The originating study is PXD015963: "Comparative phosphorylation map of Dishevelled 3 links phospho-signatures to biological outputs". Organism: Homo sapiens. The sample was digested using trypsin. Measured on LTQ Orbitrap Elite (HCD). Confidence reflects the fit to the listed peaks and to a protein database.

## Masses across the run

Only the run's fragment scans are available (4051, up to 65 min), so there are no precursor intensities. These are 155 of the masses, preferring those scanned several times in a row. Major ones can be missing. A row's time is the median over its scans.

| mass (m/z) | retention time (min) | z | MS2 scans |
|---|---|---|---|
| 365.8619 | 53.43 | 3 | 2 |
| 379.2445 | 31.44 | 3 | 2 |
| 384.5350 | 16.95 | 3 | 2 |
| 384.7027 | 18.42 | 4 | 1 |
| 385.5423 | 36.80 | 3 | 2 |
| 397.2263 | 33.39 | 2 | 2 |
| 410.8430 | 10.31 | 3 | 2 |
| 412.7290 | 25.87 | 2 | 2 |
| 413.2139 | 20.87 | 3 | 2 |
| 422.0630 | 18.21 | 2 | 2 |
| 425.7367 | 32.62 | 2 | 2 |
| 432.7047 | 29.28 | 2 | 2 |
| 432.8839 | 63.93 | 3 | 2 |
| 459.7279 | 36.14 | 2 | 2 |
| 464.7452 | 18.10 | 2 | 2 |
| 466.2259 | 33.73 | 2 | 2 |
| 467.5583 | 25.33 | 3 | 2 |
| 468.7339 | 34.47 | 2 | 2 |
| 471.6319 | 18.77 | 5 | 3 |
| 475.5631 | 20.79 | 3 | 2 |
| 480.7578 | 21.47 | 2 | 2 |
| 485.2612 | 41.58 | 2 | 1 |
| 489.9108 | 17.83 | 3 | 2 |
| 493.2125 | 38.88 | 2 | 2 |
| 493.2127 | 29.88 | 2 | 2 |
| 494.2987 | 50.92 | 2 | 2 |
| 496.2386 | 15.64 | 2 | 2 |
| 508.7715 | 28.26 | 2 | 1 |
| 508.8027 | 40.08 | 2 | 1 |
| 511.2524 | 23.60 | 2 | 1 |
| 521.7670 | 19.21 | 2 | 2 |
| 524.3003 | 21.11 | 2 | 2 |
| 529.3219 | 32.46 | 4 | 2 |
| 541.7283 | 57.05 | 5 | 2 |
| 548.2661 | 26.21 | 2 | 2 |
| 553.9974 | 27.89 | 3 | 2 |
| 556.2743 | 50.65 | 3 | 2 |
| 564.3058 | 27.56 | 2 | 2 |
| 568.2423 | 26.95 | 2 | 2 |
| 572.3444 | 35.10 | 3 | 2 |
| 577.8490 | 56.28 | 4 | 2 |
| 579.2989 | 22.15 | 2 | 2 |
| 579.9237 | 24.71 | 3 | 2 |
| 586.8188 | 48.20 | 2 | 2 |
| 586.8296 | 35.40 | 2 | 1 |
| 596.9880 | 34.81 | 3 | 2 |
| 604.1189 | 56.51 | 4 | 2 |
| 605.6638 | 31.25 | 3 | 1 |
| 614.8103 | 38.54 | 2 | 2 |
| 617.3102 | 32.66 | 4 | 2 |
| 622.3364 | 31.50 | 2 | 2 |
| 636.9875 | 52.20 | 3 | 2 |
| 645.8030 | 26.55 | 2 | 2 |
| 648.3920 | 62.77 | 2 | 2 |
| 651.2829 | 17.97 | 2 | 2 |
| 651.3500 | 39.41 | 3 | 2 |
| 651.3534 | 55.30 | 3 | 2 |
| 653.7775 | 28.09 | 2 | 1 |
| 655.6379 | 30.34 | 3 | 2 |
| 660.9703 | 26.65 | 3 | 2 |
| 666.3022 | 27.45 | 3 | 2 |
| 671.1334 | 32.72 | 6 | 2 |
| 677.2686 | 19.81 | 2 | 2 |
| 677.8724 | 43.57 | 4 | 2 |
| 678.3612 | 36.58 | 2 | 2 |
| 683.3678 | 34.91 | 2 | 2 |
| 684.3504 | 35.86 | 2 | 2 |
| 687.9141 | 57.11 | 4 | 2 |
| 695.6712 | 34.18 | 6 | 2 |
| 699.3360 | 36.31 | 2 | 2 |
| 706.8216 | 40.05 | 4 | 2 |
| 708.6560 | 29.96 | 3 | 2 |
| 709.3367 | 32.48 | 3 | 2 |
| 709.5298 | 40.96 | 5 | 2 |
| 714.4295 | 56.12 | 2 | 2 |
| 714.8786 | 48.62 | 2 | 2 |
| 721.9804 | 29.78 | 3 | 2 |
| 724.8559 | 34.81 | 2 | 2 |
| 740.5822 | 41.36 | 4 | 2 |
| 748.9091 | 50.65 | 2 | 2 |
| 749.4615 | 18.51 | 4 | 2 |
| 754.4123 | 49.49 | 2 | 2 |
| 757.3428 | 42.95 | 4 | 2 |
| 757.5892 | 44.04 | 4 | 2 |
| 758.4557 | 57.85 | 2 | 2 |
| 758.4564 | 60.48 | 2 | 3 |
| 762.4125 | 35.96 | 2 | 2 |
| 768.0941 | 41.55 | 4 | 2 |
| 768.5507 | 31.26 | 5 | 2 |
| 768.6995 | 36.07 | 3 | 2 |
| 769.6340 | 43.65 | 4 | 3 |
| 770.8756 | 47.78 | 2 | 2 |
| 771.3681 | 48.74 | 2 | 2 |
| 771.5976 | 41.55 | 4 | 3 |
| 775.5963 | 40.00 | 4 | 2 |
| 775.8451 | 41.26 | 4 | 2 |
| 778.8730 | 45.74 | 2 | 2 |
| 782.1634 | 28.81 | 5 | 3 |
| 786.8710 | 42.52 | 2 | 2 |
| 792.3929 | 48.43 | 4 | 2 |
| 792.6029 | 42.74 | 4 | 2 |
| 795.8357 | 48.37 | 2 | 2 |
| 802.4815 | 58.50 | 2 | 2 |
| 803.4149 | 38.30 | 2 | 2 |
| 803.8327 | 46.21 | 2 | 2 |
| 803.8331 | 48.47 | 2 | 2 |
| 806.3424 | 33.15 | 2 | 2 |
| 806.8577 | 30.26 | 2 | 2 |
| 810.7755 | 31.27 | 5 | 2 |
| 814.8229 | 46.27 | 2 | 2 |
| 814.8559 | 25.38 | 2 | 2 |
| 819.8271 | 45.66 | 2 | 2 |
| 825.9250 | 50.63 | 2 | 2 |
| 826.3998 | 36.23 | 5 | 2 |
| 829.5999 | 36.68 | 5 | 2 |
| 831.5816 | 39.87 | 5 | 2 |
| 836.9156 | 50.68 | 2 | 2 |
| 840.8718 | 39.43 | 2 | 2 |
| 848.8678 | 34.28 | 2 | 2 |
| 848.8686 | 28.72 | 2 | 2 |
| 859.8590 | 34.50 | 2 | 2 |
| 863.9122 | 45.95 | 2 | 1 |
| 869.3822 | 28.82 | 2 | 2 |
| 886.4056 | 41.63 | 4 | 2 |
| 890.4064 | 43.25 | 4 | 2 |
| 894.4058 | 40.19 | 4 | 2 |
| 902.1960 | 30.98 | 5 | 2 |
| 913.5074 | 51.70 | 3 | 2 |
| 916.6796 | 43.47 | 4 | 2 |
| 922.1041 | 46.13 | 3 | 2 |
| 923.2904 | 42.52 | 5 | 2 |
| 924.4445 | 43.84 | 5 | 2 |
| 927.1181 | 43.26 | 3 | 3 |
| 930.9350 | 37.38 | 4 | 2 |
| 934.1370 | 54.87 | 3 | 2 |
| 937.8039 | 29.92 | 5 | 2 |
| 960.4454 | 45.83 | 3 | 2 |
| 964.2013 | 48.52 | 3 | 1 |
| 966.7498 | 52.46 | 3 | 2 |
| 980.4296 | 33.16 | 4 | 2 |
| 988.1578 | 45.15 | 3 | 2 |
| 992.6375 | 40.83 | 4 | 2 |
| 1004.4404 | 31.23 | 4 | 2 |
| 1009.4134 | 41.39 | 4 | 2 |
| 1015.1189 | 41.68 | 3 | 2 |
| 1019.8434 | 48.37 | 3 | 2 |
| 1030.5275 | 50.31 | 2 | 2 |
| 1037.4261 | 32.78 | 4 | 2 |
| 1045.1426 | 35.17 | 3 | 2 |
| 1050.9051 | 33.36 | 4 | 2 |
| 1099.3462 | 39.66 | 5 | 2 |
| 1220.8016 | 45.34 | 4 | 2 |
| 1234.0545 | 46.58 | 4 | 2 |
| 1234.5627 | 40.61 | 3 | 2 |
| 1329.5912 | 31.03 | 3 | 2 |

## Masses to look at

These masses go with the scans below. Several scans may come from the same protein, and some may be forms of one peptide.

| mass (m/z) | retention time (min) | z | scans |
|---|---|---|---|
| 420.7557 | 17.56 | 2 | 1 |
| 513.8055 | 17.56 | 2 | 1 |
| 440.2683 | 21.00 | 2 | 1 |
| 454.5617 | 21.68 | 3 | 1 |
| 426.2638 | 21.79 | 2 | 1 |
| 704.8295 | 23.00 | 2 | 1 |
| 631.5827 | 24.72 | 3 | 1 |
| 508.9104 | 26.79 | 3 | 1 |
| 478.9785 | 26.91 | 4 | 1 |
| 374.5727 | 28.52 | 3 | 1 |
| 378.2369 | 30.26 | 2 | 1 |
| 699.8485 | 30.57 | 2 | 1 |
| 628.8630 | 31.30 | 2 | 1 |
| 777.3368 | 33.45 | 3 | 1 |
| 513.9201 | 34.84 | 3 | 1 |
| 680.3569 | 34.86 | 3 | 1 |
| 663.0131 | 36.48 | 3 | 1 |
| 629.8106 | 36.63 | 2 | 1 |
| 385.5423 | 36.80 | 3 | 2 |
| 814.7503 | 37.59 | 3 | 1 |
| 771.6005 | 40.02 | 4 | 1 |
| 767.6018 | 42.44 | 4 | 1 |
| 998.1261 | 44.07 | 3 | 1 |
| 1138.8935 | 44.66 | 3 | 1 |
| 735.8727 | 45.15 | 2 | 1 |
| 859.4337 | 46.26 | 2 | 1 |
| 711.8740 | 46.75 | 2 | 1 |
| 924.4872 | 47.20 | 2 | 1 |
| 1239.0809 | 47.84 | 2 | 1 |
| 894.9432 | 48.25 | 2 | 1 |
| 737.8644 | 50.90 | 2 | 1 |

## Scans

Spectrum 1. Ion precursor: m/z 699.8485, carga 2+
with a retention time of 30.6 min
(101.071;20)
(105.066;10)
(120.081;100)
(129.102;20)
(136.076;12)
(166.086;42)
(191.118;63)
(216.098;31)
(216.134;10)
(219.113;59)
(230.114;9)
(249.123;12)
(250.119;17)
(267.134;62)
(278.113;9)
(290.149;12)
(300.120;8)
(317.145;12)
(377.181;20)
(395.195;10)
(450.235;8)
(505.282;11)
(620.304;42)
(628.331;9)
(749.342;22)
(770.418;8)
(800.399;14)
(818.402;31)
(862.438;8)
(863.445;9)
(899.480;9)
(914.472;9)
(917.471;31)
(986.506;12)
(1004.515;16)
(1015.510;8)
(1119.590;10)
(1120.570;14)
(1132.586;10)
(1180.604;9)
Interpreted peaks: 101.07: immonium Q; 120.08: immonium F; 166.09: y1; 191.12: a2; 216.10: internal SQ; 216.13: internal SK; 219.11: b2; 230.11: internal QT; 249.12: y2-H2O; 267.13: y2; 290.15: b3; 317.15: internal SQT; 377.18: b4; 395.20: y3; 450.24: b9-H2O++; 505.28: b5; 620.30: b6; 800.40: b8-H2O; 818.40: b8; 917.47: b9; 986.51: b10-H2O; 1004.52: b10
Ranked matches:
- FAASKDPTVSQTF - 99%
Protein: General transcription factor 3C polypeptide 4 (GTF3C4, Q9UKN8)

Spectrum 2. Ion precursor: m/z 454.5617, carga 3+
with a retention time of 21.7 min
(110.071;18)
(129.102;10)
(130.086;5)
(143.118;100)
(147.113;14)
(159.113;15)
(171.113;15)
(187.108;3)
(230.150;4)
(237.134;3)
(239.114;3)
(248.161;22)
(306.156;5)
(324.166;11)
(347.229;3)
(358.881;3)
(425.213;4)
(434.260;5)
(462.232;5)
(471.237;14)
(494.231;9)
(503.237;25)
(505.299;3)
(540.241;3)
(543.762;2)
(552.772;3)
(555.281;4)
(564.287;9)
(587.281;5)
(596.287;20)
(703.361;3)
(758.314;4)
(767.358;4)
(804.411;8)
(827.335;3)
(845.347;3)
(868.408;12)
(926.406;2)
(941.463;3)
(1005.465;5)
Interpreted peaks: 110.07: immonium H; 129.10: y1-H2O; 130.09: y1-NH3; 143.12: a2; 147.11: y1; 159.11: internal SV-CO; 171.11: b2; 187.11: internal SV; 230.15: a3; 237.13: internal VH; 239.11: internal HT; 248.16: y2; 306.16: internal SVH-H2O; 324.17: internal SVH; 347.23: y3; 425.21: internal SVHT; 434.26: y4; 471.24: y9-CH4SO++; 494.23: y9-H2O++; 503.24: y9++; 505.30: y5; 543.76: y10-H2O++; 552.77: y10++; 564.29: y11-CH4SO++; 587.28: y11-H2O++; 596.29: y11++; 703.36: y7-CH4SO; 767.36: y7; 804.41: y8-CH4SO; 868.41: y8; 941.46: y9-CH4SO; 1005.47: y9
Ranked matches:
- GLSVHTDM[+15.9949]ASVTK - 99%
Protein: Segment polarity protein dishevelled homolog DVL-2 (DVL2, O14641)

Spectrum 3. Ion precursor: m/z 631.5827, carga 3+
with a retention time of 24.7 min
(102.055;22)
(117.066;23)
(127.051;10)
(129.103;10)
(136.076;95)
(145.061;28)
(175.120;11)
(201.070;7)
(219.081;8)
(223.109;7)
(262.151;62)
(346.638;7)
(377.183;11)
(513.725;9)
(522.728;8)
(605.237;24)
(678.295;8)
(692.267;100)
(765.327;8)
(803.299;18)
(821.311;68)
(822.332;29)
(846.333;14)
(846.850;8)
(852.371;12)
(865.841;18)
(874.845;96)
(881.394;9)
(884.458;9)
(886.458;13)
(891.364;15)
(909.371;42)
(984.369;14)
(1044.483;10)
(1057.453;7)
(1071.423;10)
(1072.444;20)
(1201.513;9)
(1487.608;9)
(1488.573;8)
Interpreted peaks: 102.06: immonium E; 117.07: a2; 127.05: b2-H2O; 136.08: immonium Y; 145.06: b2; 175.12: y1; 262.15: y2; 346.64: y5++; 377.18: y3; 605.24: y4; 692.27: y5; 803.30: y6-H2O; 821.31: y6; 822.33: b8; 846.33: y13++; 865.84: y14-H2O++; 874.85: y14++; 891.36: b9-H2O; 909.37: b9; 984.37: y7; 1072.44: b10; 1487.61: y11-H2O; 1488.57: y11-NH3
Ranked matches:
- GSGGERYDSYESC[+125.0477]DSR - 90%
Protein: A-kinase anchor protein 8-like (AKAP8L, Q9ULX6)

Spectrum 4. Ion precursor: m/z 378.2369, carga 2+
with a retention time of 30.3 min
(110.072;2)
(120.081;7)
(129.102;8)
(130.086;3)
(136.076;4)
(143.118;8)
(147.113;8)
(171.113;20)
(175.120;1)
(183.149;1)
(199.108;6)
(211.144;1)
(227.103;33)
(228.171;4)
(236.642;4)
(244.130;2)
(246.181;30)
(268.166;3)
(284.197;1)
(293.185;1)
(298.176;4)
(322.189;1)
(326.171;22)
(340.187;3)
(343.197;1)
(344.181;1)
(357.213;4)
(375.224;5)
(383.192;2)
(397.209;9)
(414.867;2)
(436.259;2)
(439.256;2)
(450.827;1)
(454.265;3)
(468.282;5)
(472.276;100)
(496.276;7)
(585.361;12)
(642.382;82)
Interpreted peaks: 129.10: y1-H2O; 130.09: y1-NH3; 143.12: a2; 147.11: y1; 171.11: b2; 183.15: internal IP-CO; 199.11: internal PE-CO; 211.14: internal IP; 227.10: internal PE; 228.17: y2-H2O; 236.64: y4++; 246.18: y2; 284.20: b3; 293.19: y5++; 326.17: internal PEV; 340.19: internal IPE; 357.21: y3-H2O; 375.22: y3; 439.26: internal IPEV; 454.27: y4-H2O; 472.28: y4; 585.36: y5
Ranked matches:
- VAIPEVK - 98%
Protein: Serine/threonine-protein kinase WNK1 (WNK1, Q9H4A3)

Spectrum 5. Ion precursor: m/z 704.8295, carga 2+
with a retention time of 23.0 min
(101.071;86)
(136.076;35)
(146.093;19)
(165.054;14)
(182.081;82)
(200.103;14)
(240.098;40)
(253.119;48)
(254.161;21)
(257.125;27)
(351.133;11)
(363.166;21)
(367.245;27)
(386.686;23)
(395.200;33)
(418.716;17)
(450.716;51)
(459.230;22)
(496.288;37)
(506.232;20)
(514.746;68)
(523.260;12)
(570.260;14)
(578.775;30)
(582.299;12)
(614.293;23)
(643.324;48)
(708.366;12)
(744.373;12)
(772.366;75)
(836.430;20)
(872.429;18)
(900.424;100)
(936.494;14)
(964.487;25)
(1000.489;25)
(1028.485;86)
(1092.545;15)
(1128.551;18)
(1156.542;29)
Interpreted peaks: 101.07: immonium Q; 136.08: immonium Y; 182.08: y1; 200.10: internal QA; 253.12: y2; 254.16: b2; 257.13: internal QQ; 363.17: y3-H2O; 367.25: b3; 386.69: b6++; 450.72: b7++; 496.29: b4; 506.23: b8-NH3++; 514.75: b8++; 570.26: b9-NH3++; 578.78: b9++; 614.29: b10++; 643.32: b5; 708.37: b6-CH4SO; 744.37: a6; 772.37: b6; 836.43: b7-CH4SO; 872.43: a7; 900.42: b7; 964.49: b8-CH4SO; 1000.49: a8; 1028.49: b8; 1092.55: b9-CH4SO; 1128.55: a9; 1156.54: b9
Ranked matches:
- RPLEM[+15.9949]EQQQAY - 99%
Protein: Heterogeneous nuclear ribonucleoprotein U-like protein 1 (HNRNPUL1, Q9BUJ2)

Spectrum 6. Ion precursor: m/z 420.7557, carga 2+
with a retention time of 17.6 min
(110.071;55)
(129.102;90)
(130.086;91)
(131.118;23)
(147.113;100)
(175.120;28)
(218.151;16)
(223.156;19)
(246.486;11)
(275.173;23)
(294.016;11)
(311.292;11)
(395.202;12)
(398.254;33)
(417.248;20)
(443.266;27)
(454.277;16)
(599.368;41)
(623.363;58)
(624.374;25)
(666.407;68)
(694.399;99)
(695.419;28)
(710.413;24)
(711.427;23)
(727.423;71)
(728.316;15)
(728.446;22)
Interpreted peaks: 129.10: y1-H2O; 130.09: y1-NH3; 147.11: y1; 218.15: y2; 275.17: y3; 398.25: b3; 443.27: y5; 599.37: y6; 623.36: b6; 666.41: a7; 694.40: b7; 727.42: y7
Ranked matches:
- LQRPAGAK - 99%
Protein: Segment polarity protein dishevelled homolog DVL-2 (DVL2, O14641)

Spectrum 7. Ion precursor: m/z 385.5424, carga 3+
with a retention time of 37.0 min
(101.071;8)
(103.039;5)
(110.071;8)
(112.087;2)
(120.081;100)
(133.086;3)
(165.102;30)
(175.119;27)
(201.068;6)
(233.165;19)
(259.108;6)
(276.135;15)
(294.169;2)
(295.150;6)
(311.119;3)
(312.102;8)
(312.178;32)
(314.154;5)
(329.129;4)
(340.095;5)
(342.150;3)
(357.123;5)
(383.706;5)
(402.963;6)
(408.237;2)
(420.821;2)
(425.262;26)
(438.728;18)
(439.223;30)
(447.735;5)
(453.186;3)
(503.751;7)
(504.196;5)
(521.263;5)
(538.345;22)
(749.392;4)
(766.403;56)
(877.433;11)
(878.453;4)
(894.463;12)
Interpreted peaks: 101.07: immonium Q; 110.07: immonium H; 112.09: immonium R-NH3; 120.08: immonium F; 175.12: y1; 233.17: a2; 276.14: internal FQ; 294.17: y2-H2O; 295.15: y2-NH3; 312.18: y2; 314.15: internal C[+125.0477]L-CO; 329.13: internal QC[+125.0477]-CO; 342.15: internal C[+125.0477]L; 357.12: internal QC[+125.0477]; 383.71: y5++; 408.24: y3-NH3; 425.26: y3; 439.22: y6-NH3++; 447.74: y6++; 538.35: y4; 766.40: y5; 877.43: y6-NH3; 894.46: y6
Ranked matches:
- LFQC[+125.0477]LLHR - 90%
Protein: X-ray repair cross-complementing protein 5 (XRCC5, P13010)

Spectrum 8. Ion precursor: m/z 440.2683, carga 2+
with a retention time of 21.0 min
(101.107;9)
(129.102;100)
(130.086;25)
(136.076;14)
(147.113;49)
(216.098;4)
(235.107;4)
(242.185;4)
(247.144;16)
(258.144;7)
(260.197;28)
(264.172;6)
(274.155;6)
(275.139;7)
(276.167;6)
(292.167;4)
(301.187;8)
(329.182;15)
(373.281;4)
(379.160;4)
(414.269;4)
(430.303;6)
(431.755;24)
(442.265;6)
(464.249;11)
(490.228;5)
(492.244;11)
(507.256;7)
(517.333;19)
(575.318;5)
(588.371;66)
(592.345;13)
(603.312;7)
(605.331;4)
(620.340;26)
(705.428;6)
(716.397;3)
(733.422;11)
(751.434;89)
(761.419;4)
Interpreted peaks: 101.11: a1; 129.10: y1-H2O; 130.09: y1-NH3; 136.08: immonium Y; 147.11: y1; 216.10: internal ASG; 235.11: internal YA; 242.19: y2-H2O; 258.14: internal SGL; 260.20: y2; 264.17: a2; 274.16: b2-H2O; 275.14: b2-NH3; 292.17: b2; 329.18: internal ASGL; 373.28: y3; 379.16: internal YASG; 430.30: y4; 431.76: prec-NH3++; 490.23: b5-NH3; 507.26: b5; 517.33: y5; 588.37: y6; 592.35: a6; 603.31: b6-NH3; 620.34: b6; 705.43: a7; 716.40: b7-NH3; 733.42: b7; 751.43: y7
Ranked matches:
- KYASGLLK - 99%
Protein: Segment polarity protein dishevelled homolog DVL-2 (DVL2, O14641)

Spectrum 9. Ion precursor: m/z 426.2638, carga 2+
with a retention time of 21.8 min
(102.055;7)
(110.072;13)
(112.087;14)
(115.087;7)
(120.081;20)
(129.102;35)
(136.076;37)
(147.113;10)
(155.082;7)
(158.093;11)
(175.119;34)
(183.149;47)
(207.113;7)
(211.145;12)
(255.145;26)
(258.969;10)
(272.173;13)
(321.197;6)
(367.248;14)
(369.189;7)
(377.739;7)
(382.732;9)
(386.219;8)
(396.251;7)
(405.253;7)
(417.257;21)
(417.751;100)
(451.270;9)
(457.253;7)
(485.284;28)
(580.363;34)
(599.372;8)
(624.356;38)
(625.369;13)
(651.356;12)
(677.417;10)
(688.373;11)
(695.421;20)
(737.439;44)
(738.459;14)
Interpreted peaks: 112.09: immonium R-NH3; 158.09: y1-NH3; 175.12: y1; 183.15: a2; 211.15: b2; 255.15: y2-NH3; 272.17: y2; 321.20: y5++; 367.25: b3; 369.19: y3-NH3; 377.74: y6++; 386.22: y3; 417.26: prec-H2O++; 417.75: prec-NH3++; 485.28: y4; 580.36: b5; 624.36: y5-NH3; 677.42: b6; 737.44: y6-NH3
Ranked matches:
- PIRVNPR - 99%
Protein: DNA replication licensing factor MCM4 (MCM4, P33991)

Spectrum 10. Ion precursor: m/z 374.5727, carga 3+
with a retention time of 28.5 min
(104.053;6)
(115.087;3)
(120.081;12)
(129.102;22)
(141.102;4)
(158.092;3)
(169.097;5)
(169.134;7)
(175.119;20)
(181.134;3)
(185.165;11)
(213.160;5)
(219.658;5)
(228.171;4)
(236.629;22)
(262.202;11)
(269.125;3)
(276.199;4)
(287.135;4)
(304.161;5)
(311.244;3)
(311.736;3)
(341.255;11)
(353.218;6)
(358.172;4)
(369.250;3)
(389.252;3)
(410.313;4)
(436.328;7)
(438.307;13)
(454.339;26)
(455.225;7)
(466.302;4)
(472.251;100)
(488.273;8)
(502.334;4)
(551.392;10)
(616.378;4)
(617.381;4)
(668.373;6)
Interpreted peaks: 141.10: internal PA-CO; 158.09: y1-NH3; 169.10: internal PA; 175.12: y1; 185.17: a2; 213.16: b2; 228.17: internal VK; 236.63: y4++; 276.20: b5++; 287.14: y2-NH3; 304.16: y2; 341.26: b3; 358.17: y3-NH3; 436.33: b4-H2O; 438.31: internal VKIP; 454.34: b4; 455.23: y4-NH3; 472.25: y4; 551.39: b5; 668.37: y6
Ranked matches:
- LVKIPVPAER - 99%
Protein: Segment polarity protein dishevelled homolog DVL-2 (DVL2, O14641)

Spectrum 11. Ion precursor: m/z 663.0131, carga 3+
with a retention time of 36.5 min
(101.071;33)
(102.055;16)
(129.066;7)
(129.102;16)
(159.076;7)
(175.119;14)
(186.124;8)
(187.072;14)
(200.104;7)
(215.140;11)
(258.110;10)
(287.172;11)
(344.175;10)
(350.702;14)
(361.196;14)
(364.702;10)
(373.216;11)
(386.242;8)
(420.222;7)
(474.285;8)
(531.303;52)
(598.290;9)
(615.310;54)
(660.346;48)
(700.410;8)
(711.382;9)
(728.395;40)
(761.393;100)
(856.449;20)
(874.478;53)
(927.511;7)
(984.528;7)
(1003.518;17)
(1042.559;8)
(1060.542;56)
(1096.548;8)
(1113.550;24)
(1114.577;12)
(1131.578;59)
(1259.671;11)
Interpreted peaks: 101.07: immonium Q; 102.06: immonium E; 129.07: internal AG; 159.08: b2; 175.12: y1; 186.12: internal GK; 187.07: internal GE; 200.10: internal QA; 215.14: internal LT; 258.11: internal AGE; 287.17: b3; 344.18: y2-NH3; 361.20: y2; 364.70: b7++; 386.24: b4; 420.22: b8-NH3++; 474.29: y3; 531.30: y4; 598.29: b6-NH3; 615.31: b6; 660.35: y5; 728.40: b7; 761.39: y6; 856.45: b8; 874.48: y7; 1003.52: y8; 1060.54: y9; 1113.55: b11; 1131.58: y10
Ranked matches:
- TGKVDNIQAGELTEGIWR - 99%
Protein: FACT complex subunit SSRP1 (SSRP1, Q08945)

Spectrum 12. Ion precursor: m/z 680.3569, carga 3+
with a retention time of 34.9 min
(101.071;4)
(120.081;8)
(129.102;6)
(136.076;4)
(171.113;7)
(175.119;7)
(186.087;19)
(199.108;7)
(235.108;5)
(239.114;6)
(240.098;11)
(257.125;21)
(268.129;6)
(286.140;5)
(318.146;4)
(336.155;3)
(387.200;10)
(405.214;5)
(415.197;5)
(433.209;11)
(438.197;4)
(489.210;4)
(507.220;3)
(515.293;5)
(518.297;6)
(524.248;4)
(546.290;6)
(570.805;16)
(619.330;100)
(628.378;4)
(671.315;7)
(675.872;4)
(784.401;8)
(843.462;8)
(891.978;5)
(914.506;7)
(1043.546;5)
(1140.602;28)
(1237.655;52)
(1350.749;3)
Interpreted peaks: 101.07: a1; 120.08: immonium F; 171.11: internal PT-CO; 175.12: y1; 186.09: b2; 199.11: internal PT; 235.11: internal SF; 239.11: b3-H2O; 240.10: b3-NH3; 257.13: b3; 268.13: internal PTS-H2O; 286.14: internal PTS; 318.15: internal TSF-H2O; 336.16: internal TSF; 387.20: y3; 433.21: internal PTSF; 438.20: b5-NH3; 515.29: y4; 524.25: b6-H2O; 546.29: internal PTSFL; 570.81: y10++; 619.33: y11++; 628.38: y5; 671.32: b7-H2O; 675.87: y12++; 784.40: b8-H2O; 843.46: y7; 891.98: y16++; 914.51: y8; 1043.55: y9; 1140.60: y10; 1237.66: y11; 1350.75: y12
Ranked matches:
- QGAPTSFLPPEASQLKPDR - 99%
Protein: Heterogeneous nuclear ribonucleoprotein U-like protein 1 (HNRNPUL1, Q9BUJ2)

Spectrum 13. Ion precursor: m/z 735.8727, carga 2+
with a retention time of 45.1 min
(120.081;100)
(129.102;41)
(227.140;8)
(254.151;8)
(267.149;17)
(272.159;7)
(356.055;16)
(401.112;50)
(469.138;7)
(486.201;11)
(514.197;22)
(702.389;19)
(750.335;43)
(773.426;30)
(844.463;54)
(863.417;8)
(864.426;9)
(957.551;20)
Interpreted peaks: 401.11: b3; 486.20: a4; 514.20: b4; 702.39: y6; 773.43: y7; 844.46: y8; 957.55: y9
Ranked matches:
- C[+125.0477]GDLLAASQVVNR - 90%
Protein: Nuclear pore complex protein Nup93 (NUP93, Q8N1F7)

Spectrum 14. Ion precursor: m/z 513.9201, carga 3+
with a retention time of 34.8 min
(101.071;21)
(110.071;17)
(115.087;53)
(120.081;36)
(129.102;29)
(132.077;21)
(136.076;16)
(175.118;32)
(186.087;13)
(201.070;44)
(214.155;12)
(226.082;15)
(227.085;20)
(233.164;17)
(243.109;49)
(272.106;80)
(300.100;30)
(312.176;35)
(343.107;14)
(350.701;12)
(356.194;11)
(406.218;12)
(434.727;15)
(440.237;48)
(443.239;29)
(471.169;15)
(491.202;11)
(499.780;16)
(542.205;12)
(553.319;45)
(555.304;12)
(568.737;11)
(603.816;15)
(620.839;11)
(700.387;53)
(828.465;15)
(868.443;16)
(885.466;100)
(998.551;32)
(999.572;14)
Interpreted peaks: 101.07: immonium Q; 110.07: immonium H; 120.08: immonium F; 175.12: y1; 186.09: internal GQ; 243.11: internal NQ; 272.11: a2; 300.10: b2; 312.18: y2; 343.11: internal C[+125.0477]N; 350.70: y5++; 356.19: internal NQL; 406.22: y6-NH3++; 434.73: y7-NH3++; 440.24: y3; 443.24: y7++; 499.78: y8++; 542.21: b4; 553.32: y4; 700.39: y5; 868.44: y7-NH3; 885.47: y7; 998.55: y8
Ranked matches:
- AC[+125.0477]NQLGQFLQHR - 90%
Protein: AP-2 complex subunit alpha-2 (AP2A2, O94973) (or a close relative)

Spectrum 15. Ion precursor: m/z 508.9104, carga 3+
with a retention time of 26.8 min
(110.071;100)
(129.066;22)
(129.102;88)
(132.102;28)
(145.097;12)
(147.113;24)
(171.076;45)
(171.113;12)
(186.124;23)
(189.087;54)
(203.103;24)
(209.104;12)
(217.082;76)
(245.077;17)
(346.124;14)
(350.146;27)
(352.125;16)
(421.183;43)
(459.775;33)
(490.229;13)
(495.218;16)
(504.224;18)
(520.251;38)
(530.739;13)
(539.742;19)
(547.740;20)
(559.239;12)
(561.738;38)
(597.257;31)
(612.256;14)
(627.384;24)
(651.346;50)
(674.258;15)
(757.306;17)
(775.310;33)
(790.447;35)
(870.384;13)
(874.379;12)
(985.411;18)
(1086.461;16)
Interpreted peaks: 110.07: immonium H; 132.10: y1; 189.09: a2; 217.08: b2; 346.12: b3; 350.15: internal PDH; 421.18: internal PDHA; 520.25: internal PDHAV; 612.26: b11++; 651.35: y6; 757.31: b7-H2O; 775.31: b7; 874.38: b8; 1086.46: b10
Ranked matches:
- TDEEGKDVPDHAVL - 99%
Protein: Heterogeneous nuclear ribonucleoprotein U-like protein 1 (HNRNPUL1, Q9BUJ2)

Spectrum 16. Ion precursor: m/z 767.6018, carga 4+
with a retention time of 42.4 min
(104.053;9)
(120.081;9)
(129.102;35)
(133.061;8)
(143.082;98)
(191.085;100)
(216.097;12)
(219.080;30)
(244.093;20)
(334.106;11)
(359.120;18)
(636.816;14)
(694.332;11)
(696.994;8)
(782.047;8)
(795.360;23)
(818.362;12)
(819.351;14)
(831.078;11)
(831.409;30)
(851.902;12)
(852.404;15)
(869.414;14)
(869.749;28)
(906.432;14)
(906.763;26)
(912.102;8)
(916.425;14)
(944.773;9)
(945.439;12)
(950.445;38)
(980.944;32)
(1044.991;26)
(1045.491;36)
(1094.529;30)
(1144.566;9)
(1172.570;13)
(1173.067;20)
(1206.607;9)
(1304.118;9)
Interpreted peaks: 104.05: immonium M; 120.08: immonium F; 191.09: a2; 216.10: internal DQ-CO; 219.08: b2; 244.09: internal DQ; 334.11: b3; 359.12: internal DQD; 636.82: y10++; 694.33: y11++; 696.99: y17+++; 782.05: y20+++; 795.36: y13++; 818.36: y6; 831.08: y21+++; 831.41: y21+++ 13C; 851.90: y14++; 852.40: y14++ 13C; 869.41: y22+++; 869.75: y22+++ 13C; 912.10: y23+++; 916.43: y15++; 950.45: y24+++; 980.94: y16++; 1044.99: y17++; 1045.49: y17++ 13C; 1094.53: y18++; 1172.57: y20++; 1173.07: y20++ 13C
Ranked matches:
- SMDQDFGVVKEEISDDNARLPC[+125.0477]FNGR - 90%
Protein: Segment polarity protein dishevelled homolog DVL-2 (DVL2, O14641)

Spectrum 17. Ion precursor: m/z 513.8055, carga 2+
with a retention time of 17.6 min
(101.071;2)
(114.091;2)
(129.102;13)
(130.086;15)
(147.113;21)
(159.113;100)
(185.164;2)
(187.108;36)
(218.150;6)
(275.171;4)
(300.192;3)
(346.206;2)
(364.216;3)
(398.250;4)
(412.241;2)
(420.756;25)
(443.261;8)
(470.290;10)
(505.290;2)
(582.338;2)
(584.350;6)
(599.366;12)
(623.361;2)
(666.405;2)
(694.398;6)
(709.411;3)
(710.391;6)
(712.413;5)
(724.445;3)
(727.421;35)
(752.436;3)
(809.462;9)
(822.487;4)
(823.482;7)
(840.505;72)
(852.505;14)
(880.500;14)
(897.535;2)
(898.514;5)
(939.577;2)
Relative to scan 6, this peptide measures about 186.10 Da heavier. Recurring here: scan 6's y1, y2, y3, y5, y6 and y7. Moved by the same mass: scan 6's b3 to 584.35 (b5 here), b6 to 809.46 (b8 here), b7 to 880.50 (b9 here).
Interpreted peaks: 101.07: immonium Q; 129.10: y1-H2O; 130.09: y1-NH3; 147.11: y1; 159.11: a2; 187.11: b2; 218.15: y2; 275.17: y3; 300.19: b3; 346.21: y4; 364.22: y7++; 398.25: internal LQR; 412.24: y8-NH3++; 420.76: y8++; 443.26: y5; 470.29: y9++; 505.29: prec-NH3++; 582.34: y6-NH3; 584.35: b5; 599.37: y6; 710.39: y7-NH3; 724.45: a7; 727.42: y7; 752.44: b7; 809.46: b8; 823.48: y8-NH3; 840.51: y8; 852.51: a9; 880.50: b9; 939.58: y9
Ranked matches:
- SVLQRPAGAK - 99%
Protein: Segment polarity protein dishevelled homolog DVL-2 (DVL2, O14641)

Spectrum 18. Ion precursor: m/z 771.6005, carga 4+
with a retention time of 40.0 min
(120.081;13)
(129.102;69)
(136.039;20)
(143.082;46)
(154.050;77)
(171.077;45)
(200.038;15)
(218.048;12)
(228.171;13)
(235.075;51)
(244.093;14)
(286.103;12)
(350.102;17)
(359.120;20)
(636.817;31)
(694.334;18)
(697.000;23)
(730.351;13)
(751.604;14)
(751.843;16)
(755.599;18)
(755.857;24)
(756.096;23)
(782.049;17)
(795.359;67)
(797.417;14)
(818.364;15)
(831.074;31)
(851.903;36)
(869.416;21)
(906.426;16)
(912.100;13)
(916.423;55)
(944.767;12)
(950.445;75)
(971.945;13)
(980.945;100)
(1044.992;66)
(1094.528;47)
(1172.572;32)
Against scan 16, this peptide measures about 15.99 Da heavier. Shared peaks include that scan's y17+++, y18++, y20++, y20+++, y21+++, y22+++, y23+++ and y24+++. Moved by the same mass: that scan's b2 to 235.08, b3 to 350.10.
Interpreted peaks: 120.08: immonium F; 171.08: b2-CH4SO; 228.17: internal VK; 235.08: b2; 244.09: internal DQ; 286.10: b3-CH4SO; 350.10: b3; 359.12: internal DQD; 636.82: y10++; 694.33: y11++; 697.00: y17+++; 751.84: y12++; 755.60: prec-CH4SO++++; 782.05: y20+++; 795.36: y13++; 818.36: y6; 831.07: y21+++; 851.90: y14++; 869.42: y22+++; 912.10: y23+++; 916.42: y15++; 950.45: y24+++; 971.95: y16-H2O++; 980.95: y16++; 1044.99: y17++; 1094.53: y18++; 1172.57: y20++
Ranked matches:
- SM[+15.9949]DQDFGVVKEEISDDNARLPC[+125.0477]FNGR - 90%
Protein: Segment polarity protein dishevelled homolog DVL-2 (DVL2, O14641)

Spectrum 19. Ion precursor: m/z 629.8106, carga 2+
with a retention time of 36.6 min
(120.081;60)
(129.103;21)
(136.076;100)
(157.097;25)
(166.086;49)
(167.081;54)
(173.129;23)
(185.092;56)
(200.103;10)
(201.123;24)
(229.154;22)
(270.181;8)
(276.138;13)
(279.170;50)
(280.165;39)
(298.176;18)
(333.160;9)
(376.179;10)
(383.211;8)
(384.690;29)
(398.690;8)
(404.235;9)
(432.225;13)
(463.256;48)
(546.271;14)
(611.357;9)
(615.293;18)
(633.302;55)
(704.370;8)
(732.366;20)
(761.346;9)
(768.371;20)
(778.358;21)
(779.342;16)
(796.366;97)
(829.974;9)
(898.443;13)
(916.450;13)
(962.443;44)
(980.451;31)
Interpreted peaks: 120.08: immonium F; 129.10: internal GV-CO; 136.08: immonium Y; 157.10: internal GV; 166.09: y1; 167.08: internal PS-H2O; 173.13: internal SL-CO; 185.09: internal PS; 201.12: internal SL; 276.14: b2; 279.17: y2; 280.17: internal PSL-H2O; 298.18: internal PSL; 333.16: b3; 398.69: b7++; 404.24: a4; 432.23: b4; 463.26: y4; 546.27: b5; 615.29: b6-H2O; 633.30: b6; 732.37: b7-CH4SO; 768.37: a7; 778.36: b7-H2O; 779.34: b7-NH3; 796.37: b7; 916.45: b9-CH4SO; 962.44: b9-H2O; 980.45: b9
Ranked matches:
- M[+15.9949]KGVNSYPSLF - 99%
Protein: DnaJ homolog subfamily C member 10 (DNAJC10, Q8IXB1)

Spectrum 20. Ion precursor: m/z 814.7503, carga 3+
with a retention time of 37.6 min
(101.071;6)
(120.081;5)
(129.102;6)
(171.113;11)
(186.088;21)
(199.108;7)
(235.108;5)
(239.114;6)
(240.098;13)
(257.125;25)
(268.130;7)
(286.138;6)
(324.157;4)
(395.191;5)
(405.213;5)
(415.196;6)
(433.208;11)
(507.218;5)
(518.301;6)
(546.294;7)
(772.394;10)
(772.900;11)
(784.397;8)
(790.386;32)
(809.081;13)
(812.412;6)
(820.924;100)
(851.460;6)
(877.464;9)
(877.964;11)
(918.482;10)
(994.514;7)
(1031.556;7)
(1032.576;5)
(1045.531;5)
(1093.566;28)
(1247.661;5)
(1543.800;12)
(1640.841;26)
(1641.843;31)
Compared with scan 12, the neutral mass is about 403.18 Da heavier. Shared peaks include scan 12's b2 and b3. Shifted by that mass, divided by the ion's charge: that scan's y3 to 790.39 (y6 here), y4 to 918.48 (y7 here), y5 to 1031.56 (y8 here), y10 to 1543.80 (y13 here), y10++ to 772.39 (y13++ here).
Interpreted peaks: 101.07: a1; 120.08: immonium F; 171.11: internal PT-CO; 186.09: b2; 199.11: internal PT; 235.11: internal SF; 239.11: b3-H2O; 240.10: b3-NH3; 257.13: b3; 268.13: internal PTS-H2O; 286.14: internal PTS; 324.16: internal PPE; 395.19: internal PPEA; 433.21: internal PTSF; 546.29: internal PTSFL; 772.39: y13++; 772.90: y13++ 13C; 784.40: b8-H2O; 790.39: y6; 809.08: prec-NH3+++; 812.41: y14-NH3++; 820.92: y14++; 877.46: y15++; 877.96: y15++ 13C; 918.48: y7; 994.51: y17++; 1031.56: y8; 1093.57: y19++; 1543.80: y13; 1640.84: y14; 1641.84: y14 13C
Ranked matches:
- QGAPTSFLPPEASQLKPDRQQF - 90%
Protein: Heterogeneous nuclear ribonucleoprotein U-like protein 1 (HNRNPUL1, Q9BUJ2)

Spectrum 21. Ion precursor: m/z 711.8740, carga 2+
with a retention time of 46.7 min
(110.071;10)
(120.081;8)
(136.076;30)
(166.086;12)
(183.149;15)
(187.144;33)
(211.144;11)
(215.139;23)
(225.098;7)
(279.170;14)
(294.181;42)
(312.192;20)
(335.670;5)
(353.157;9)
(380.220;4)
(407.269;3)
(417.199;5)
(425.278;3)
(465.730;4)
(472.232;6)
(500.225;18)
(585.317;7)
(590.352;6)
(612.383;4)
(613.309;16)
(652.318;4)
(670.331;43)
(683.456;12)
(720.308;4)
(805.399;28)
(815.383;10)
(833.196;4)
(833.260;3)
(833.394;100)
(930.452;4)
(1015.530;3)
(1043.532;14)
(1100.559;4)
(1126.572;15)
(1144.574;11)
Interpreted peaks: 110.07: immonium H; 120.08: immonium F; 136.08: immonium Y; 166.09: y1; 183.15: internal PI-CO; 187.14: internal IT-CO; 211.14: internal PI; 215.14: internal IT; 225.10: b2; 279.17: y2; 294.18: internal PIT-H2O; 312.19: internal PIT; 335.67: b6++; 353.16: b3; 380.22: y3; 417.20: b7++; 425.28: internal PITL; 465.73: b8++; 472.23: a4; 500.23: b4; 585.32: a5; 590.35: y5; 613.31: b5; 652.32: b6-H2O; 670.33: b6; 805.40: a7; 815.38: b7-H2O; 833.39: b7; 930.45: b8; 1015.53: a9; 1043.53: b9; 1126.57: b10-H2O; 1144.57: b10
Ranked matches:
- HSQFIGYPITLF - 99%
Protein: Heat shock protein HSP 90-alpha (HSP90AA1, P07900) (or a close relative)

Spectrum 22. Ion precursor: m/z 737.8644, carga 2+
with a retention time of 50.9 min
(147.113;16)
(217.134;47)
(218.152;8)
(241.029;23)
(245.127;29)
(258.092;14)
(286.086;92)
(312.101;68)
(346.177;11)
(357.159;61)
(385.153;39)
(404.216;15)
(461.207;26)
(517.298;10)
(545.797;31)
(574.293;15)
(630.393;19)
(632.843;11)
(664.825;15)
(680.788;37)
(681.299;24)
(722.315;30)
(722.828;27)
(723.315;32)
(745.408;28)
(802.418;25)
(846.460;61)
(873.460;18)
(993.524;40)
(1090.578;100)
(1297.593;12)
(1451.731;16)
Interpreted peaks: 147.11: y1; 217.13: internal PF-CO; 218.15: y2; 245.13: internal PF; 258.09: a2; 286.09: b2; 346.18: internal PFT; 357.16: a3; 385.15: b3; 404.22: y4; 461.21: internal PFTD; 517.30: y5; 545.80: y10++; 630.39: y6; 745.41: y7; 846.46: y8; 993.52: y9; 1090.58: y10
Ranked matches:
- C[+125.0477]GVPFTDLLDAAK - 90%
Protein: AMP deaminase 2 (AMPD2, Q01433)

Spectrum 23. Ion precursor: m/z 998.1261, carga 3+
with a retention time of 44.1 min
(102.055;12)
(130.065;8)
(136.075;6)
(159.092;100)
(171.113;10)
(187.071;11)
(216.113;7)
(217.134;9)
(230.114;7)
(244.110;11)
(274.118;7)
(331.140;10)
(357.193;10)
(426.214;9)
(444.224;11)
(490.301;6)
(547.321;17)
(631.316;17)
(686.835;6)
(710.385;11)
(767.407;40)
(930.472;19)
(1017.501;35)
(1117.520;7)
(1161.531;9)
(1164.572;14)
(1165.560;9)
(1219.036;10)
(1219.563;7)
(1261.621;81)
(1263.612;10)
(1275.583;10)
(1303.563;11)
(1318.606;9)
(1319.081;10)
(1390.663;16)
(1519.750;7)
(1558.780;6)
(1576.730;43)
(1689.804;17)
Interpreted peaks: 102.06: immonium E; 136.08: immonium Y; 159.09: immonium W; 171.11: b2; 187.07: internal GE; 216.11: internal GW-CO; 230.11: internal TQ; 244.11: internal GW; 274.12: internal WS; 331.14: internal GWS; 357.19: b3; 426.21: b4-H2O; 444.22: b4; 490.30: y5; 547.32: y6; 631.32: y12++; 686.84: y13-H2O++; 710.39: y7; 767.41: y8; 930.47: y9; 1017.50: y10; 1117.52: y20++; 1164.57: y11; 1261.62: y12; 1303.56: b11; 1318.61: y24++; 1390.66: y13; 1576.73: y15; 1689.80: y16
Ranked matches:
- IGWSLDSC[+125.0477]STQLGEEPFSYGYGGTGKK - 90%
Protein: Heterogeneous nuclear ribonucleoprotein U-like protein 1 (HNRNPUL1, Q9BUJ2)

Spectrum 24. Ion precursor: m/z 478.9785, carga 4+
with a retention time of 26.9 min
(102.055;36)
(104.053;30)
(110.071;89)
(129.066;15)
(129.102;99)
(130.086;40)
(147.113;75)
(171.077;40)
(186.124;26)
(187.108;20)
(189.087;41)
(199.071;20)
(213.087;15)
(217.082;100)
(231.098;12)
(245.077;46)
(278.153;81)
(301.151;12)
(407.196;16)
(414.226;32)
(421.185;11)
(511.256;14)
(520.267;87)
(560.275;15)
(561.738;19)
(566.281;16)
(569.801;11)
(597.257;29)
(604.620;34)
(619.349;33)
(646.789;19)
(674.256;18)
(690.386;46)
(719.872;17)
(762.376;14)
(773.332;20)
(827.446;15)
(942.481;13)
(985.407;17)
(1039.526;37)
Interpreted peaks: 102.06: immonium E; 104.05: immonium M; 110.07: immonium H; 129.10: y1-H2O; 130.09: y1-NH3; 147.11: y1; 186.12: internal GK; 189.09: a2; 199.07: b2-H2O; 213.09: internal PD; 217.08: b2; 245.08: internal DE; 278.15: y2; 301.15: internal GKD; 407.20: y3; 414.23: y7++; 421.19: internal PDHA; 511.26: y9-H2O++; 520.27: y9++; 566.28: y15+++; 569.80: y10++; 604.62: y16+++; 619.35: y5; 690.39: y6; 719.87: y13++; 827.45: y7; 942.48: y8; 1039.53: y9
Ranked matches:
- TDEEGKDVPDHAVLEMK - 99%
Protein: Heterogeneous nuclear ribonucleoprotein U-like protein 1 (HNRNPUL1, Q9BUJ2)

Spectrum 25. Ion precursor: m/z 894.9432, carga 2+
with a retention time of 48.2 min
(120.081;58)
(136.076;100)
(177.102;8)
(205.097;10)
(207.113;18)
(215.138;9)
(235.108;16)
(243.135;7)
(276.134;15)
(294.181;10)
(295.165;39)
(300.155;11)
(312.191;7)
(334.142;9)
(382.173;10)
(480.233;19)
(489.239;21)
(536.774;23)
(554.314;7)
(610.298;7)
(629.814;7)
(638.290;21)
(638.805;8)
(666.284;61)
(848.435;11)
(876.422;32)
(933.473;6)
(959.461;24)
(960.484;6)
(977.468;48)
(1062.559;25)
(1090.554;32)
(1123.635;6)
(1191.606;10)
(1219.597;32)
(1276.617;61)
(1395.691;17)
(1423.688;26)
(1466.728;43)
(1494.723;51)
Interpreted peaks: 120.08: immonium F; 136.08: immonium Y; 177.10: internal GF-CO; 205.10: internal GF; 207.11: internal AY-CO; 215.14: internal LT; 235.11: internal AY; 243.14: internal IE; 276.13: internal GFA; 294.18: internal PLT-H2O; 295.17: y2; 300.16: internal IEG; 312.19: internal PLT; 334.14: internal EGF; 480.23: b9-H2O++; 489.24: b9++; 536.77: b10-H2O++; 610.30: b11++; 638.29: a6; 666.28: b6; 876.42: b8; 959.46: b9-H2O; 977.47: b9; 1062.56: a10; 1090.55: b10; 1191.61: a11; 1219.60: b11; 1276.62: b12; 1395.69: a13; 1423.69: b13; 1466.73: a14; 1494.72: b14
Ranked matches:
- DRSSGYPLTIEGFAYL - 99%
Protein: Heterogeneous nuclear ribonucleoprotein U-like protein 1 (HNRNPUL1, Q9BUJ2)

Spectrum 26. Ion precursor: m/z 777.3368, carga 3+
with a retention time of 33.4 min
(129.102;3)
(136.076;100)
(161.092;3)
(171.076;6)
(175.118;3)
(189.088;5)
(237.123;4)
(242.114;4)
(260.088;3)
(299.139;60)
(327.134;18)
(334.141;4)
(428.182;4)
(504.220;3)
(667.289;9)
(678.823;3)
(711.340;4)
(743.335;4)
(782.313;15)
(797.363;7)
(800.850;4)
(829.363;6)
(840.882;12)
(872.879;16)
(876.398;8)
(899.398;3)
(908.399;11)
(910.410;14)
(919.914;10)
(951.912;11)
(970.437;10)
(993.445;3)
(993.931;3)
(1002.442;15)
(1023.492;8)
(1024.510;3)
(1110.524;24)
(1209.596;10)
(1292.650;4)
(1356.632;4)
Interpreted peaks: 136.08: immonium Y; 161.09: internal TS-CO; 171.08: internal TS-H2O; 175.12: y1; 189.09: internal TS; 260.09: internal SGD; 299.14: a2; 327.13: b2; 334.14: internal M[+15.9949]VS; 428.18: b3; 504.22: y3; 667.29: y4; 678.82: y10++; 711.34: y11-CH4SO++; 743.34: y11++; 782.31: y5; 797.36: y13-CH4SO++; 800.85: y12++; 829.36: y13++; 840.88: y14-CH4SO++; 872.88: y14++; 876.40: y15-CH4SO++; 899.40: y15-H2O++; 908.40: y15++; 910.41: y6; 919.91: y16-CH4SO++; 951.91: y16++; 970.44: y17-CH4SO++; 993.45: y17-H2O++; 993.93: y17-NH3++; 1002.44: y17++; 1023.49: y7; 1110.52: y8; 1209.60: y9; 1356.63: y10
Ranked matches:
- YYTSASGDEM[+15.9949]VSLKDYC[+125.0477]TR - 90%
Protein: Heat shock protein HSP 90-alpha (HSP90AA1, P07900)

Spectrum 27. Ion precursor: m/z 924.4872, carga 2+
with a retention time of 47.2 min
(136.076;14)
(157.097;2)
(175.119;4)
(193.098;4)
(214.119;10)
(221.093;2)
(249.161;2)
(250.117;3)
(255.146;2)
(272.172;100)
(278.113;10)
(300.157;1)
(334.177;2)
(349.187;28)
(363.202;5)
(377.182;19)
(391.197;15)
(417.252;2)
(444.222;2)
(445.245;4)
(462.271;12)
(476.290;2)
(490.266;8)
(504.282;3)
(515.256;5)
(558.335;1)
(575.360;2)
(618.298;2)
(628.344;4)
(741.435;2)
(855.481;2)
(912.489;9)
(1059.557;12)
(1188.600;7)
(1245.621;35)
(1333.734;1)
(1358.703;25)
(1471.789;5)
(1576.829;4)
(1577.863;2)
Interpreted peaks: 136.08: immonium Y; 157.10: b2; 175.12: y1; 193.10: internal GY-CO; 214.12: b3; 221.09: internal GY; 255.15: y2-NH3; 272.17: y2; 278.11: internal GGY; 300.16: internal LGE; 334.18: internal GYI; 349.19: a4; 377.18: b4; 391.20: internal GGYI; 444.22: y4; 462.27: a5; 490.27: b5; 515.26: y5; 628.34: y6; 912.49: y9; 1059.56: y10; 1188.60: y11; 1245.62: y12; 1358.70: y13; 1471.79: y14
Ranked matches:
- VGGYILGEFGNLIAGDPR - 99%
Protein: AP-2 complex subunit alpha-2 (AP2A2, O94973) (or a close relative)

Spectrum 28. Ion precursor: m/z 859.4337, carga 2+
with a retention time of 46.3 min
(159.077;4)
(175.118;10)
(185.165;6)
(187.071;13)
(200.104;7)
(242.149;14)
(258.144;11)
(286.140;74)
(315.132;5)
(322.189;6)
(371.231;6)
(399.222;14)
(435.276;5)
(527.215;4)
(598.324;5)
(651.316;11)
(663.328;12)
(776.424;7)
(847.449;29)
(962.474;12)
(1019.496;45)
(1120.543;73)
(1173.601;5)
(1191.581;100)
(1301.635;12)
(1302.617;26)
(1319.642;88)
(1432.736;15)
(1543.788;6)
Interpreted peaks: 159.08: a2; 175.12: y1; 187.07: b2; 200.10: internal QA; 242.15: internal IQ; 258.14: a3; 286.14: b3; 322.19: y2; 371.23: a4; 399.22: b4; 435.28: y3; 598.32: b6; 651.32: y11-H2O++; 663.33: y4; 847.45: y6; 962.47: y7; 1019.50: y8; 1120.54: y9; 1191.58: y10; 1301.64: y11-H2O; 1302.62: y11-NH3; 1319.64: y11; 1432.74: y12
Ranked matches:
- ADVIQATGDAIC[+125.0477]IFR - 90%
Protein: FACT complex subunit SSRP1 (SSRP1, Q08945)

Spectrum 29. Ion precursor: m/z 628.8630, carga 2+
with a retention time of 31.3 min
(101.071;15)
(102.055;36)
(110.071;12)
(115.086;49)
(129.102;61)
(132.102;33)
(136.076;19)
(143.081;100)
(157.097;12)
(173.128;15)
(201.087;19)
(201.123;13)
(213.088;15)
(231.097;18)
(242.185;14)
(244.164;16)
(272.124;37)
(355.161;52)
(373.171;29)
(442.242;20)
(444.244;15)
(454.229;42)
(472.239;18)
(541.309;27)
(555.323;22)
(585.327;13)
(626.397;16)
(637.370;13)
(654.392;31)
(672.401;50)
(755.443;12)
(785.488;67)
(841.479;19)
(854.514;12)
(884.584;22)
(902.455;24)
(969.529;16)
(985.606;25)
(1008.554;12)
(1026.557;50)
Interpreted peaks: 101.07: immonium Q; 102.06: immonium E; 115.09: a2; 129.10: internal GV-CO; 132.10: y1; 143.08: b2; 157.10: internal GV; 173.13: internal TV-CO; 201.09: internal AE; 201.12: internal TV; 213.09: internal ET-H2O; 231.10: internal ET; 242.19: internal LK; 272.12: b3; 355.16: b4-H2O; 373.17: b4; 442.24: internal KQQG; 444.24: a5; 454.23: b5-H2O; 472.24: b5; 585.33: b6; 672.40: y6; 785.49: y7; 841.48: b8; 969.53: b9; 985.61: y9; 1008.55: b10-H2O; 1026.56: b10
Ranked matches:
- AAETVLKQQGVL - 99%
Protein: Methionine--tRNA ligase, cytoplasmic (MARS1, P56192)

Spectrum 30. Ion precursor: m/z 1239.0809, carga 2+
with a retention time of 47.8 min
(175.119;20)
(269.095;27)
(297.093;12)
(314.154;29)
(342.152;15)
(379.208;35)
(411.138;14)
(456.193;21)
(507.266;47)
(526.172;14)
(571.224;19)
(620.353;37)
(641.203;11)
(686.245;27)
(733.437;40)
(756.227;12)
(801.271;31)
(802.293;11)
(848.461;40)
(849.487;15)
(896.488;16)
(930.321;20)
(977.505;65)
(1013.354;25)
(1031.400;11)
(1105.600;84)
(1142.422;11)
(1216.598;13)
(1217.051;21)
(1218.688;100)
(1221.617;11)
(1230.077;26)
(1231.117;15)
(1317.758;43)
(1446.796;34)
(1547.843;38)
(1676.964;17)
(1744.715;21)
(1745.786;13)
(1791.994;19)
Interpreted peaks: 175.12: y1; 314.15: a2; 342.15: b2; 379.21: y3; 456.19: b3; 507.27: y4; 571.22: b4; 620.35: y5; 686.25: b5; 733.44: y6; 801.27: b6; 848.46: y7; 930.32: b7; 977.51: y8; 1013.35: b8-H2O; 1105.60: y9; 1218.69: y10; 1230.08: prec-H2O++; 1317.76: y11; 1446.80: y12; 1547.84: y13; 1744.72: b14
Ranked matches:
- C[+125.0477]LNDDDETEVLKEDIIQGFR - 90%
Protein: X-ray repair cross-complementing protein 5 (XRCC5, P13010)

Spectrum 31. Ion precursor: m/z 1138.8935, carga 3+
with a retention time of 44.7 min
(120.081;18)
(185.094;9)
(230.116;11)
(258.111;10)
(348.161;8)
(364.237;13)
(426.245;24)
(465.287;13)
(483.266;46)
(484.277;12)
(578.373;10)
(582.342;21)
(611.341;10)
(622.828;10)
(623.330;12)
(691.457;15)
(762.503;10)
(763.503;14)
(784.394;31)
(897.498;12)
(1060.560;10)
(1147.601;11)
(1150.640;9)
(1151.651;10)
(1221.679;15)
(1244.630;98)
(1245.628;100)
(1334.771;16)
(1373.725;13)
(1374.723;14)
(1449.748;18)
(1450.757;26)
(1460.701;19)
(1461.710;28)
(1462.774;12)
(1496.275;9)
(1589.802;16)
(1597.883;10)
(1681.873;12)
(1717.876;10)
Interpreted peaks: 120.08: immonium F; 185.09: internal PS; 230.12: internal TQ; 258.11: internal QE; 348.16: internal PSY; 364.24: b3; 426.25: y4; 465.29: b4; 483.27: y5; 578.37: b5; 582.34: y6; 611.34: b12++; 622.83: y12++; 623.33: y12++ 13C; 691.46: b6; 762.50: b7; 784.39: y8; 897.50: y9; 1060.56: y10; 1147.60: y11; 1150.64: b11; 1151.65: b11 13C; 1221.68: b12; 1244.63: y12; 1245.63: y12 13C; 1449.75: b14; 1450.76: b14 13C; 1460.70: y14; 1461.71: y14 13C
Ranked matches:
- ILHTLLASGEDALDFTQESEPSYISDVGPPGR - 90%
Protein: Nuclear pore complex protein Nup93 (NUP93, Q8N1F7)

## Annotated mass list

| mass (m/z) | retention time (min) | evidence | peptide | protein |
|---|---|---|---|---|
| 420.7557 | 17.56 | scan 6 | LQRPAGAK | DVL2 |
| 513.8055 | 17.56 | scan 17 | SVLQRPAGAK | DVL2 |
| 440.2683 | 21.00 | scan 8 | KYASGLLK | DVL2 |
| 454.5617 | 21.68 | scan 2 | GLSVHTDM[+15.9949]ASVTK | DVL2 |
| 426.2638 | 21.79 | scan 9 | PIRVNPR | MCM4 |
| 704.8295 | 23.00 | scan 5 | RPLEM[+15.9949]EQQQAY | HNRNPUL1 |
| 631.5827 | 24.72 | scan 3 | GSGGERYDSYESC[+125.0477]DSR | AKAP8L |
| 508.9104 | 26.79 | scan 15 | TDEEGKDVPDHAVL | HNRNPUL1 |
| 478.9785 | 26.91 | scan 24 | TDEEGKDVPDHAVLEMK | HNRNPUL1 |
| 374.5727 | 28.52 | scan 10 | LVKIPVPAER | DVL2 |
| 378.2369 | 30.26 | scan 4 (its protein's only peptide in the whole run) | VAIPEVK | WNK1 (rests on one peptide) |
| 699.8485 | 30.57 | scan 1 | FAASKDPTVSQTF | GTF3C4 |
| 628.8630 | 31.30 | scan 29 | AAETVLKQQGVL | MARS1 |
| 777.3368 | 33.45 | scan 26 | YYTSASGDEM[+15.9949]VSLKDYC[+125.0477]TR | HSP90AA1 |
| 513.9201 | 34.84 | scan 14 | AC[+125.0477]NQLGQFLQHR | AP2A2 (or a close relative) |
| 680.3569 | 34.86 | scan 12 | QGAPTSFLPPEASQLKPDR | HNRNPUL1 |
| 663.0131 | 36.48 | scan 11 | TGKVDNIQAGELTEGIWR | SSRP1 |
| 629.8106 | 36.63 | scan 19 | M[+15.9949]KGVNSYPSLF | DNAJC10 |
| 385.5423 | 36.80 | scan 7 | LFQC[+125.0477]LLHR | XRCC5 |
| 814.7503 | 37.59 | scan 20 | QGAPTSFLPPEASQLKPDRQQF | HNRNPUL1 |
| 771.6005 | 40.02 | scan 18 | SM[+15.9949]DQDFGVVKEEISDDNARLPC[+125.0477]FNGR | DVL2 |
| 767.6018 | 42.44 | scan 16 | SMDQDFGVVKEEISDDNARLPC[+125.0477]FNGR | DVL2 |
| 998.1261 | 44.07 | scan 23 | IGWSLDSC[+125.0477]STQLGEEPFSYGYGGTGKK | HNRNPUL1 |
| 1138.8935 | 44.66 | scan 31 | ILHTLLASGEDALDFTQESEPSYISDVGPPGR | NUP93 |
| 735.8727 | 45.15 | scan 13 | C[+125.0477]GDLLAASQVVNR | NUP93 |
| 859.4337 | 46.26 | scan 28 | ADVIQATGDAIC[+125.0477]IFR | SSRP1 |
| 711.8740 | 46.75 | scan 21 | HSQFIGYPITLF | HSP90AA1 (or a close relative) |
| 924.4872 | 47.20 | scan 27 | VGGYILGEFGNLIAGDPR | AP2A2 (or a close relative) |
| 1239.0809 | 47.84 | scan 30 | C[+125.0477]LNDDDETEVLKEDIIQGFR | XRCC5 |
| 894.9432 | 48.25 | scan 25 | DRSSGYPLTIEGFAYL | HNRNPUL1 |
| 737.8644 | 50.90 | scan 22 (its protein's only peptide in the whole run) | C[+125.0477]GVPFTDLLDAAK | AMPD2 (rests on one peptide) |

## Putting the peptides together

- Scans 2, 6, 8, 10, 16, 17 and 18: 6 peptides of Segment polarity protein dishevelled homolog DVL-2 (DVL2, O14641). These scans cover residues 28-37, 45-54, 59-84, 416-428 and 477-484 of its 736 residues.
- Scans 5, 12, 15, 20, 23, 24 and 25: 7 peptides of Heterogeneous nuclear ribonucleoprotein U-like protein 1 (HNRNPUL1, Q9BUJ2). These scans cover residues 127-137, 147-168, 227-242, 284-310 and 546-562 of its 856 residues.
- Scans 7 and 30: 2 peptides of X-ray repair cross-complementing protein 5 (XRCC5, P13010). These scans cover residues 296-315 and 490-497 of its 732 residues.
- Scans 11 and 28: 2 peptides of FACT complex subunit SSRP1 (SSRP1, Q08945). These scans cover residues 37-54 and 189-203 of its 709 residues.
- Scans 13 and 31: 2 peptides of Nuclear pore complex protein Nup93 (NUP93, Q8N1F7). These scans cover residues 144-175 and 328-340 of its 819 residues.
- Scans 14 and 27: 2 peptides of AP-2 complex subunit alpha-2 (AP2A2, O94973). These scans cover residues 329-340 and 498-515 of its 939 residues. Each could also come from a close relative.
- Scans 21 and 26: 2 peptides of Heat shock protein HSP 90-alpha (HSP90AA1, P07900). These scans cover residues 210-221 and 465-483 of its 732 residues. 1 of the peptides could also come from a close relative.